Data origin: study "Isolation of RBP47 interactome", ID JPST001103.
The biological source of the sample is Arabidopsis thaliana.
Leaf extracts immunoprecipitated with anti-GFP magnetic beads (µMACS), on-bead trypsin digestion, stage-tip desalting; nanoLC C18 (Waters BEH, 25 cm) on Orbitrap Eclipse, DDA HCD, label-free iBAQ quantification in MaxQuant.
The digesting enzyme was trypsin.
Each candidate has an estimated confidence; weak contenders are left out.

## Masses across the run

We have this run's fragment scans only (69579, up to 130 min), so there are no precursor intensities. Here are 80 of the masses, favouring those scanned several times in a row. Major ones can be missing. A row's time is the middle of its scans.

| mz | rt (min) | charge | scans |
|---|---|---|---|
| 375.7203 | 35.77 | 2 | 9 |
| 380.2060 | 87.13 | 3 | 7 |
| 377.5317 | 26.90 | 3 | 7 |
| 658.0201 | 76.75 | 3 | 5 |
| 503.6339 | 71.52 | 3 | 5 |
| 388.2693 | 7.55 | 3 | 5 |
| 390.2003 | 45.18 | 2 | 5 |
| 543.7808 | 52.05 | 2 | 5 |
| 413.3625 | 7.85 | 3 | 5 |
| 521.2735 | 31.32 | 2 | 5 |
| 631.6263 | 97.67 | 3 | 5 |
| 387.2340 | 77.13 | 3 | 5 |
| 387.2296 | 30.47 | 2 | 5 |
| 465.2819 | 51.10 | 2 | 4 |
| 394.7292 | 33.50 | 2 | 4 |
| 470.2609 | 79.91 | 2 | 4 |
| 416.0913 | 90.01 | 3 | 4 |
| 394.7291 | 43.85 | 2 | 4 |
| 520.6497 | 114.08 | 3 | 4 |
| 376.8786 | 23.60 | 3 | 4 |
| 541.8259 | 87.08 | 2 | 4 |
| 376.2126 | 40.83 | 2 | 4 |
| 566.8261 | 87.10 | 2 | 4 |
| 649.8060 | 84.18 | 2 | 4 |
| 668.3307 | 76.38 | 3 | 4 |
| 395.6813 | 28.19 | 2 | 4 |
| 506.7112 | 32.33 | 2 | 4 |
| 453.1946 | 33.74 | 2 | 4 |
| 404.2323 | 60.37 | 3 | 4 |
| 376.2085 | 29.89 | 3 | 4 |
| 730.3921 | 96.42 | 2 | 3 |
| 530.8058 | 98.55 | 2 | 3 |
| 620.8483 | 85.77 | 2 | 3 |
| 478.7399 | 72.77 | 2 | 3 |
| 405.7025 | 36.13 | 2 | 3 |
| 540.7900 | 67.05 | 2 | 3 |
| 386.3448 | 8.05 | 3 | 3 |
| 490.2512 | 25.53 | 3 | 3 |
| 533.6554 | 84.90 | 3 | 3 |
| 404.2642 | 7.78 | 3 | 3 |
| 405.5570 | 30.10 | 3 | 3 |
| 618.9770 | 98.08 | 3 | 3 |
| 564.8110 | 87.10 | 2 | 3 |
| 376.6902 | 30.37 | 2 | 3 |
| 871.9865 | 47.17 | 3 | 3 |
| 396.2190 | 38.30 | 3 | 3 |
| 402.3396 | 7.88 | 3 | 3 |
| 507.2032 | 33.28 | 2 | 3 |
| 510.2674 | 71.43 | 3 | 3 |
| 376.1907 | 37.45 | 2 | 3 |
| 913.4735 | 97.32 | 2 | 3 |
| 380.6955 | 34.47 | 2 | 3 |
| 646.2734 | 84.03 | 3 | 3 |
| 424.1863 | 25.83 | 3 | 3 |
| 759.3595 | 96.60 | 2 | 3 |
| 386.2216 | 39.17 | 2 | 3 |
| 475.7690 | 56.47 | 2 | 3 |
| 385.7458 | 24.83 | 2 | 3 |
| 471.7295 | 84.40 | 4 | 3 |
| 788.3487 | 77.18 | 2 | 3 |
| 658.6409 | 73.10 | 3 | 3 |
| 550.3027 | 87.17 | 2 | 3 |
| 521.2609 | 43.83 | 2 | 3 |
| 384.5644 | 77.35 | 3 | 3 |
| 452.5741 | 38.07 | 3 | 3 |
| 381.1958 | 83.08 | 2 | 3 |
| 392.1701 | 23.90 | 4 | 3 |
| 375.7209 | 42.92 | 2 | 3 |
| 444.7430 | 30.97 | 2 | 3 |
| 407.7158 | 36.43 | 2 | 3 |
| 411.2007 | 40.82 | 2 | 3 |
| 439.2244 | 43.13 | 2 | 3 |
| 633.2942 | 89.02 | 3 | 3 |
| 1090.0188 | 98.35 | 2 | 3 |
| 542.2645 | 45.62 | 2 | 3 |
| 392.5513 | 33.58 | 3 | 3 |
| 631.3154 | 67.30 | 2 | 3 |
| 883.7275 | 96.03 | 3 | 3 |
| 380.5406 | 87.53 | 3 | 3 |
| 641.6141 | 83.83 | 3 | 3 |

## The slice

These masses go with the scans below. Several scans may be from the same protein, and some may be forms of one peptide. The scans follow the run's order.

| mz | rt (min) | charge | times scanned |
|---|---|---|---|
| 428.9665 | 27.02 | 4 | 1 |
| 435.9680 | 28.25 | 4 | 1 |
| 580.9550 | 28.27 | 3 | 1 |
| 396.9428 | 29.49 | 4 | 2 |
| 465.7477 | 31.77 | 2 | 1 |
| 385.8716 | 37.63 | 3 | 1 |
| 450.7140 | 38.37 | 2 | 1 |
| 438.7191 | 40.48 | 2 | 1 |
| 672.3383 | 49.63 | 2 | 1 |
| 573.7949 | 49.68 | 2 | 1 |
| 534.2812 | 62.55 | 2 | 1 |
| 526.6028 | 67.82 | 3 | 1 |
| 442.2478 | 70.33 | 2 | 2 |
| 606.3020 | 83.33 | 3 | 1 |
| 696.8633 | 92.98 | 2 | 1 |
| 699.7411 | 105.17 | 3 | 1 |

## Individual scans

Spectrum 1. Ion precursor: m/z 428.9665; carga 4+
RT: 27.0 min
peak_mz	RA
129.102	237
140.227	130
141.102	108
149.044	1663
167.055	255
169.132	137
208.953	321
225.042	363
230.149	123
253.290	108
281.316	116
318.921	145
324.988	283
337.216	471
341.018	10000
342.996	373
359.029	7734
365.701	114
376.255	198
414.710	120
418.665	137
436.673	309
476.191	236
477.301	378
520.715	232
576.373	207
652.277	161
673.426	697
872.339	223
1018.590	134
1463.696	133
Proposed peptides:
1. KHDDSSDSPAPVTTKK (good)
Peak assignments:
376.255	y3 +TKK
477.301	y4 +T
576.373	y5 +V
673.426	y6 +P
337.216	y6^2
872.339	b8
436.673	b8^2
520.715	b10^2 +PA
129.102	y1-H2O
230.149	y4-H2O^2
652.277	b6-H2O
476.191	b9-H2O^2

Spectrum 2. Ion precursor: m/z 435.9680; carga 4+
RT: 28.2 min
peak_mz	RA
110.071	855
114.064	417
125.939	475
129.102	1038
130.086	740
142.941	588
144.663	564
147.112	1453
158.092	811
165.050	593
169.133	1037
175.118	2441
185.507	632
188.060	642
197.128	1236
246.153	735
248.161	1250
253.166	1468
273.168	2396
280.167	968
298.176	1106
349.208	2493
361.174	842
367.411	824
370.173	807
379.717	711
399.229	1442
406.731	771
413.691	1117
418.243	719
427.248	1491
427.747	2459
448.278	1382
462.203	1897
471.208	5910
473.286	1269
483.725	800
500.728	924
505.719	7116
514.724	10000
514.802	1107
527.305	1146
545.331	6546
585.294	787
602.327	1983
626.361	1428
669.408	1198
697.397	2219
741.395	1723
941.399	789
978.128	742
Proposed peptides:
1. RKHDDSSDSPAPVTTK (firm)
Peak assignments:
147.112	y1 +K
248.161	y2 +T
349.208	y3 +T
448.278	y4 +V
545.331	y5 +P
273.168	y5^2
370.173	b6^2
413.691	b7^2 +S
941.399	b8 +D
471.208	b8^2
514.724	b9^2 +S
129.102	y1-H2O
130.086	y1-NH3
361.174	b6-H2O^2
462.203	b8-H2O^2
505.719	b9-H2O^2
169.133	int. PV-CO
197.128	int. PV
280.167	int. PVT-H2O
298.176	int. PVT
110.071	immonium H

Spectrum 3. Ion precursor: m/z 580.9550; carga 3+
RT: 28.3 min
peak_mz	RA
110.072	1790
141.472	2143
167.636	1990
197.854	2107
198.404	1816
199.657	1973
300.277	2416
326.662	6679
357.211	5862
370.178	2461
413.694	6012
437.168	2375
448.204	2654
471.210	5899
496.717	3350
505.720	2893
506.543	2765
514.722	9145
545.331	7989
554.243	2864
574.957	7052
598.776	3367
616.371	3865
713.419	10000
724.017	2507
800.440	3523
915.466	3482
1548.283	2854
The same neutral mass as scan 2, in a different charge state and at about the same time. Shared peaks include that scan's b6^2, b7^2, b8^2, b9^2 and y5.
Proposed peptides:
1. RKHDDSSDSPAPVTTK (good)
Peak assignments:
545.331	y5
616.371	y6 +A
713.419	y7 +P
357.211	y7^2
800.440	y8 +S
915.466	y9 +D
326.662	b5^2
370.178	b6^2 +S
413.694	b7^2 +S
471.210	b8^2 +D
514.722	b9^2 +S
598.776	b11^2 +PA
505.720	b9-H2O^2
554.243	b10-H2O^2
574.957	precursor-H2O^3
110.072	immonium H

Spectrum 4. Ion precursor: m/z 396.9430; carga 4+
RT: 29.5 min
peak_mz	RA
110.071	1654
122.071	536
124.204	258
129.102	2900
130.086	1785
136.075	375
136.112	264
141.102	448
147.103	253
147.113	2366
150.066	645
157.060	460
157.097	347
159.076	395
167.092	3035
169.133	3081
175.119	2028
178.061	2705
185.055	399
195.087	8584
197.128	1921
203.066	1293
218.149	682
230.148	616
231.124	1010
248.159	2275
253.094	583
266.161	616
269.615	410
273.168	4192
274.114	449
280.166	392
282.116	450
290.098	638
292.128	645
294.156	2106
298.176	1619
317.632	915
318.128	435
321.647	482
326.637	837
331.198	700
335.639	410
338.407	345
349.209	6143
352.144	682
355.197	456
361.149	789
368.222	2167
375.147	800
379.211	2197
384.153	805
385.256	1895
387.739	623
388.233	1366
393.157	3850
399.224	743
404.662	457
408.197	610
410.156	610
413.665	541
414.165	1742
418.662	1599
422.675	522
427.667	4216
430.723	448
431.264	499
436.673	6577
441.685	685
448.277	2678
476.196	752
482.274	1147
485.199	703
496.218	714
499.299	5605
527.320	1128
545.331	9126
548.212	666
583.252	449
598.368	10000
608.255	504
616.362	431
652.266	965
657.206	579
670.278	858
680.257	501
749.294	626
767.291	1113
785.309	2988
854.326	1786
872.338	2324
Against scan 1, this peptide measures about 128.09 Da lighter. Shared peaks include that scan's b8 and b8^2. Moved by the same mass, divided by the ion's charge: that scan's y3 to 248.159 (y2 here), y4 to 349.209 (y3 here), y5 to 448.277 (y4 here), y6 to 545.331 (y5 here), y6^2 to 273.168 (y5^2 here).
Proposed peptides:
1. KHDDSSDSPAPVTTK (firm)
Peak assignments:
147.113	y1 +K
248.159	y2 +T
349.209	y3 +T
448.277	y4 +V
545.331	y5 +P
273.168	y5^2
616.362	y6 +A
266.161	b2 +KH
496.218	b4 +DD
583.252	b5 +S
292.128	b5^2
195.087	b5^3
670.278	b6 +S
335.639	b6^2
785.309	b7 +D
393.157	b7^2
872.338	b8 +S
436.673	b8^2
485.199	b9^2 +P
129.102	y1-H2O
130.086	y1-NH3
230.148	y2-H2O
331.198	y3-H2O
527.320	y5-H2O
652.266	b6-H2O
326.637	b6-H2O^2
767.291	b7-H2O
384.153	b7-H2O^2
854.326	b8-H2O
427.667	b8-H2O^2
476.196	b9-H2O^2
169.133	int. PV-CO
185.055	int. DS-H2O
197.128	int. PV
203.066	int. DS
253.094	int. HD
280.166	int. PVT-H2O
290.098	int. DSS
298.176	int. PVT
399.224	int. PVTT
110.071	immonium H
Likely interfering peptide: GHVNPIR (2+, m/z 396.73): y1 175.119, b3 294.156, y3 385.256, b4 408.197, y4 499.299, y5 598.368

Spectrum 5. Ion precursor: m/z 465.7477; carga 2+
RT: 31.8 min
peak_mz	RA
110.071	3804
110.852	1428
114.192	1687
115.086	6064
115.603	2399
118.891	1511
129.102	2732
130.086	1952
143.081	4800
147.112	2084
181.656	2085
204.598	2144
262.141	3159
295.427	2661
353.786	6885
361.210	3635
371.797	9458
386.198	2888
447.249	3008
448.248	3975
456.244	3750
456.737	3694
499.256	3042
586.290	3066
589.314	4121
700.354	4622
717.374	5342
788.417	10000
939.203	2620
Proposed peptides:
1. AAAQEVVDK (firm)
Peak assignments:
147.112	y1 +K
262.141	y2 +D
361.210	y3 +V
589.314	y5 +EV
717.374	y6 +Q
788.417	y7 +A
143.081	b2 +AA
129.102	y1-H2O
130.086	y1-NH3
700.354	y6-NH3
386.198	y7-NH3^2
115.086	a2
456.737	precursor-H2O^2
456.244	int. QEVV

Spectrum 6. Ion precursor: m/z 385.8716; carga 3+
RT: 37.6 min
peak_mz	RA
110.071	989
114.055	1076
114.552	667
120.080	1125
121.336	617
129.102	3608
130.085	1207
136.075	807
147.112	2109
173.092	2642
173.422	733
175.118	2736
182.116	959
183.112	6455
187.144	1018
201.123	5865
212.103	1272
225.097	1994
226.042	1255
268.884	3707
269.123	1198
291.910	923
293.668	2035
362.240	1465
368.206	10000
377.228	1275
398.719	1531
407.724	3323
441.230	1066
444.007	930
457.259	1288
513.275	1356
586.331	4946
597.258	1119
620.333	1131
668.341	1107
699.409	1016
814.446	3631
Proposed peptides:
1. (+42.01)-AEVDISHSKK (firm)
Peak assignments:
147.112	y1 +K
362.240	y3 +SK
586.331	y5 +SH
293.668	y5^2
699.409	y6 +I
814.446	y7 +D
407.724	y7^2
457.259	y8^2 +V
114.055	b1 +(+42.01)-A
129.102	y1-H2O
130.085	y1-NH3
398.719	y7-H2O^2
513.275	y9-NH3^2
110.071	immonium H

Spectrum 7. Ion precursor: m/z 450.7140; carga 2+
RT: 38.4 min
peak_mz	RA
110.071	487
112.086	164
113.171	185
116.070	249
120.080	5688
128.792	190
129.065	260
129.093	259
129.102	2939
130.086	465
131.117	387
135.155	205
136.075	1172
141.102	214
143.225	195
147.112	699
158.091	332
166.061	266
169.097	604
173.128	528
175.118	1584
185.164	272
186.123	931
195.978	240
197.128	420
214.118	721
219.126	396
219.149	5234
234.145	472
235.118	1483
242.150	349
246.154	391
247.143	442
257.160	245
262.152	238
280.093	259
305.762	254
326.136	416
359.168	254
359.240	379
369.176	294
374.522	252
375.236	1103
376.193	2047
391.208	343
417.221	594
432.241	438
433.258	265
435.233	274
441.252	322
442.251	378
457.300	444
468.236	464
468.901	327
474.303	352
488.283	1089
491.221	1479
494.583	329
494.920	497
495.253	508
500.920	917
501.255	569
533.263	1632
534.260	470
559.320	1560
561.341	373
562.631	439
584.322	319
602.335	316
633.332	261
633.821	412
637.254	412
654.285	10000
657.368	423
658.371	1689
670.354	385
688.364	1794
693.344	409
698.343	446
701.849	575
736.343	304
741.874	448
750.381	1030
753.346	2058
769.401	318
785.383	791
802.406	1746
Proposed peptides:
1. FVYDNSR (firm)
Peak assignments:
175.118	y1 +R
262.152	y2 +S
376.193	y3 +N
491.221	y4 +D
654.285	y5 +Y
753.346	y6 +V
247.143	b2 +FV
158.091	y1-NH3
359.168	y3-NH3
637.254	y5-NH3
219.149	a2
112.086	immonium R-NH3
120.080	immonium F
136.075	immonium Y

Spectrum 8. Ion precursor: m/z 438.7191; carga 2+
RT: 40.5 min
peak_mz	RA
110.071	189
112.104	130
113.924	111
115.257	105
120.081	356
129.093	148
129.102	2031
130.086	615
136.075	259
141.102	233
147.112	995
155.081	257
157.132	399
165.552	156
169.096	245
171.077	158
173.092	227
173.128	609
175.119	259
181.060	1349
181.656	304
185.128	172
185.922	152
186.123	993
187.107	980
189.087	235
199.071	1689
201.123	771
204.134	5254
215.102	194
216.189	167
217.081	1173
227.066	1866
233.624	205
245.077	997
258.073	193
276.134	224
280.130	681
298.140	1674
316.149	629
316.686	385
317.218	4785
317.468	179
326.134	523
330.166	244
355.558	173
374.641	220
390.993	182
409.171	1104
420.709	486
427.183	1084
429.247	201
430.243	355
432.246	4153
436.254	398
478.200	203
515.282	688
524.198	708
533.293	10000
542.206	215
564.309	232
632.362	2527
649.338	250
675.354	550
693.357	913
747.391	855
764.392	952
Proposed peptides:
1. EDVTDLGK (firm)
Peak assignments:
147.112	y1 +K
204.134	y2 +G
317.218	y3 +L
432.246	y4 +D
533.293	y5 +T
632.362	y6 +V
316.686	y6^2
747.391	y7 +D
245.077	b2 +ED
129.102	y1-H2O
130.086	y1-NH3
186.123	y2-H2O
187.107	y2-NH3
515.282	y5-H2O
227.066	b2-H2O
326.134	b3-H2O
427.183	b4-H2O
542.206	b5-H2O
217.081	a2
316.149	a3
173.128	int. VT-CO
201.123	int. VT
215.102	int. DV
330.166	int. TDL

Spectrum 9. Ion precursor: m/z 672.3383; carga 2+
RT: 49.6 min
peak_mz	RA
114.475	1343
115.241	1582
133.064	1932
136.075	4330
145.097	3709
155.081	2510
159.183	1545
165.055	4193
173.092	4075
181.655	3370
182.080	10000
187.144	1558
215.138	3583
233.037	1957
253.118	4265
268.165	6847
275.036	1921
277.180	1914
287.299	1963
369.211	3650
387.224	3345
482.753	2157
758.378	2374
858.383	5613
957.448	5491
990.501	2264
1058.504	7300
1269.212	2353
Proposed peptides:
1. ATLTVDKSSSTAY (firm)
Peak assignments:
182.080	y1 +Y
253.118	y2 +A
858.383	y8
957.448	y9 +V
1058.504	y10 +T
173.092	b2 +AT
387.224	b4 +LT
990.501	b10
155.081	b2-H2O
268.165	b3-H2O
369.211	b4-H2O
145.097	a2
187.144	int. TL-CO
215.138	int. TL
136.075	immonium Y

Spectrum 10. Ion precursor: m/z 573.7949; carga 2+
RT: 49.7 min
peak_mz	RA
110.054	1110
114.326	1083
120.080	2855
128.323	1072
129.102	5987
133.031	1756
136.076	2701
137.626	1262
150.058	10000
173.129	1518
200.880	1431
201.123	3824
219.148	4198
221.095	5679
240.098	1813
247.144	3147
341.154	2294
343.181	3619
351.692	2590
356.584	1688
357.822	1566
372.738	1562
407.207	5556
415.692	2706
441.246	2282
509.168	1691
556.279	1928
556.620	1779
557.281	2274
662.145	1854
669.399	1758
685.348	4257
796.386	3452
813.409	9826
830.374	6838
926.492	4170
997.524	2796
Proposed peptides:
1. VKEEAQQLAM (fair)
Peak assignments:
150.058	y1 +M
221.095	y2 +A
685.348	b6
343.181	b6^2
813.409	b7 +Q
407.207	b7^2
926.492	b8 +L
997.524	b9 +A
796.386	b7-NH3
441.246	int. AQQL

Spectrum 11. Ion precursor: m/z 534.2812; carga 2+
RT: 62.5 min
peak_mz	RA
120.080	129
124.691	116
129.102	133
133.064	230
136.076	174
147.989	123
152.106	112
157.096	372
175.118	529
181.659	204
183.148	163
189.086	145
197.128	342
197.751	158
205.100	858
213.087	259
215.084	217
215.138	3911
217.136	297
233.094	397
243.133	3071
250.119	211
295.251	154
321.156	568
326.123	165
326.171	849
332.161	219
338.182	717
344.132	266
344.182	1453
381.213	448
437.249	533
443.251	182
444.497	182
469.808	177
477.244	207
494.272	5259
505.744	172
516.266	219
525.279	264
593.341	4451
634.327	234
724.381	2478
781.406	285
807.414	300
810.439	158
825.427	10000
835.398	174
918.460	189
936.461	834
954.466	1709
Proposed peptides:
1. LETMVGVYR (firm)
Peak assignments:
175.118	y1 +R
338.182	y2 +Y
437.249	y3 +V
494.272	y4 +G
593.341	y5 +V
724.381	y6 +M
825.427	y7 +T
954.466	y8 +E
243.133	b2 +LE
344.182	b3 +T
321.156	y2-NH3
477.244	y4-NH3
807.414	y7-H2O
936.461	y8-H2O
326.171	b3-H2O
215.138	a2
525.279	precursor-H2O^2
129.102	int. VG-CO
157.096	int. VG
205.100	int. TM-CO
215.084	int. TM-H2O
233.094	int. TM
332.161	int. TMV
136.076	immonium Y

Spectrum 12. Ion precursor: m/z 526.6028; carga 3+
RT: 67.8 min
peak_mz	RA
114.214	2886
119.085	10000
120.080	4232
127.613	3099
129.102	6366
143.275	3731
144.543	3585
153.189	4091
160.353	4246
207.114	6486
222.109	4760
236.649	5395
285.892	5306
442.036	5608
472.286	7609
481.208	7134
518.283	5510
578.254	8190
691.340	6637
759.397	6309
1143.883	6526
Proposed peptides:
1. HIDDPLQESAPSIR (good)
Peak assignments:
472.286	y4
236.649	y4^2
759.397	y7 +ESA
481.208	b4
578.254	b5 +P
691.340	b6 +L

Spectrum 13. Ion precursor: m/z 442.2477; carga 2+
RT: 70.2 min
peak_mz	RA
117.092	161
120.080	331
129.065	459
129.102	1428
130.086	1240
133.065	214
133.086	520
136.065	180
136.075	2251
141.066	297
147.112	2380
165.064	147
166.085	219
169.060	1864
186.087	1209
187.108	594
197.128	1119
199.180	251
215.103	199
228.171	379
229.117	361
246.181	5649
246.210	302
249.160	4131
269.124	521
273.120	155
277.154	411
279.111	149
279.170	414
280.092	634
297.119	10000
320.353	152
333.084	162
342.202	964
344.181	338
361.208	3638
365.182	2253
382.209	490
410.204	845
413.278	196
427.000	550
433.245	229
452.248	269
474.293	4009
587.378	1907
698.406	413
Proposed peptides:
1. (-17.03)-QGQLLDVK (firm)
Peak assignments:
147.112	y1 +K
246.181	y2 +V
361.208	y3 +D
474.293	y4 +L
587.378	y5 +L
169.060	b2 +(-17.03)-QG
297.119	b3 +Q
410.204	b4 +L
129.102	y1-H2O
130.086	y1-NH3
228.171	y2-H2O
344.181	y3-NH3
698.406	y6-NH3
279.111	b3-H2O
280.092	b3-NH3
141.066	a2
269.124	a3
382.209	a4
433.245	precursor-H2O^2
186.087	int. GQ
187.108	int. DV-CO
215.103	int. DV
229.117	int. LD
342.202	int. LLD

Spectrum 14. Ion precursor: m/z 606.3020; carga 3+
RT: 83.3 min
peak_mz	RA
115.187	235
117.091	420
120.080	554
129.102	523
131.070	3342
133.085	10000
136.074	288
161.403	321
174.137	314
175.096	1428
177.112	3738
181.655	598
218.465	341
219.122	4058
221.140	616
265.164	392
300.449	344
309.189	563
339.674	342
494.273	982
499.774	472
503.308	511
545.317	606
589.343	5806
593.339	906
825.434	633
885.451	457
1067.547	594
Against scan 11, the neutral mass is about 749.34 Da heavier. Shared peaks include scan 11's y4, y5 and y7.
Proposed peptides:
1. NNTEYKLETMVGVYR (fair)
Peak assignments:
494.273	y4
593.339	y5 +V
825.434	y7 +TM
1067.547	y9 +LE
136.074	immonium Y

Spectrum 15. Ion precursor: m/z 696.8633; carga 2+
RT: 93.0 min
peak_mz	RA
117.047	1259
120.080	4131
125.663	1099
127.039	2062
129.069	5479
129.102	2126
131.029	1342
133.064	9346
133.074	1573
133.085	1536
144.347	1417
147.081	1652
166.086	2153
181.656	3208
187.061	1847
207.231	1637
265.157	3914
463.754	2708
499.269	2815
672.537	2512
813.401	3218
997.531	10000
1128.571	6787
Proposed peptides:
1. VKEEAQQLAMVF (good)
Peak assignments:
166.086	y1 +F
265.157	y2 +V
463.754	b8^2
997.531	b9 +A
499.269	b9^2
1128.571	b10 +M
120.080	immonium F

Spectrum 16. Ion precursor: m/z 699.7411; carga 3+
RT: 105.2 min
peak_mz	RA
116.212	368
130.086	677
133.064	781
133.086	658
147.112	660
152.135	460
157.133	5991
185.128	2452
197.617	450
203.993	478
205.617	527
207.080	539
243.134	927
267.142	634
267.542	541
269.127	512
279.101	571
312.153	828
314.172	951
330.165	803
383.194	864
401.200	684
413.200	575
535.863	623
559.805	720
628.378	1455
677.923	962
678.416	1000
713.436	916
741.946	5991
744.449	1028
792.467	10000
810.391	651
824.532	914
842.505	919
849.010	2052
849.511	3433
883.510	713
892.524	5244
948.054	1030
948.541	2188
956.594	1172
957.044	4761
Proposed peptides:
1. ALESLTGAVFQRPPLISAVK (firm)
Peak assignments:
147.112	y1 +K
824.532	y8
628.378	y11^2 +FQR
677.923	y12^2 +V
713.436	y13^2 +A
741.946	y14^2 +G
792.467	y15^2 +T
849.010	y16^2 +L
892.524	y17^2 +S
957.044	y18^2 +E
185.128	b2 +AL
314.172	b3 +E
401.200	b4 +S
130.086	y1-NH3
883.510	y17-H2O^2
948.054	y18-H2O^2
948.541	y18-NH3^2
383.194	b4-H2O
157.133	a2
243.134	int. LE
312.153	int. LES-H2O
330.165	int. LES
849.511	y16^2 isotope

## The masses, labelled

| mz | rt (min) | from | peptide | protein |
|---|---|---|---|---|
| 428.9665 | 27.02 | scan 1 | KHDDSSDSPAPVTTKK | CBF5 |
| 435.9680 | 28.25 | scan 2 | RKHDDSSDSPAPVTTK | CBF5 |
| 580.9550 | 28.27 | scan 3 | RKHDDSSDSPAPVTTK | CBF5 |
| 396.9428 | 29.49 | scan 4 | KHDDSSDSPAPVTTK | CBF5 |
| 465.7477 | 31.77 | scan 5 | AAAQEVVDK | TOR |
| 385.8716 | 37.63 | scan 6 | (+42.01)-AEVDISHSKK | CBF5 |
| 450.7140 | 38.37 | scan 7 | FVYDNSR | CBF5 |
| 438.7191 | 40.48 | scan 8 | EDVTDLGK | RPL9 |
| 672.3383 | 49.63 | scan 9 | ATLTVDKSSSTAY | - |
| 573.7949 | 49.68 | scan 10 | VKEEAQQLAM (uncertain) | RPL9, if the peptide is right |
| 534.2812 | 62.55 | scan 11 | LETMVGVYR | RPS7C (or a close relative) |
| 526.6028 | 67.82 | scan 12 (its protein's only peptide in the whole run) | HIDDPLQESAPSIR | SPT6 (rests on one peptide) |
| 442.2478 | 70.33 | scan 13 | (-17.03)-QGQLLDVK | RPL9 |
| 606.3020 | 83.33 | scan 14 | NNTEYKLETMVGVYR (uncertain) | RPS7C, if the peptide is right |
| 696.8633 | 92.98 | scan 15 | VKEEAQQLAMVF | RPL9 |
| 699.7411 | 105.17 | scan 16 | ALESLTGAVFQRPPLISAVK | CBF5 |

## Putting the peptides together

- Scans 1, 2, 3, 4, 6, 7 and 16: 6 peptides of H/ACA ribonucleoprotein complex subunit 4 (CBF5, Q9LD90). These scans cover residues 2-11, 163-182, 262-268 and 442-458 of its 565 residues.
- Scans 8, 13 and 15: 3 peptides of Large ribosomal subunit protein bL9c (RPL9, P25864). These scans cover residues 56-71 and 110-121 of its 197 residues. Scan 10 may belong here too.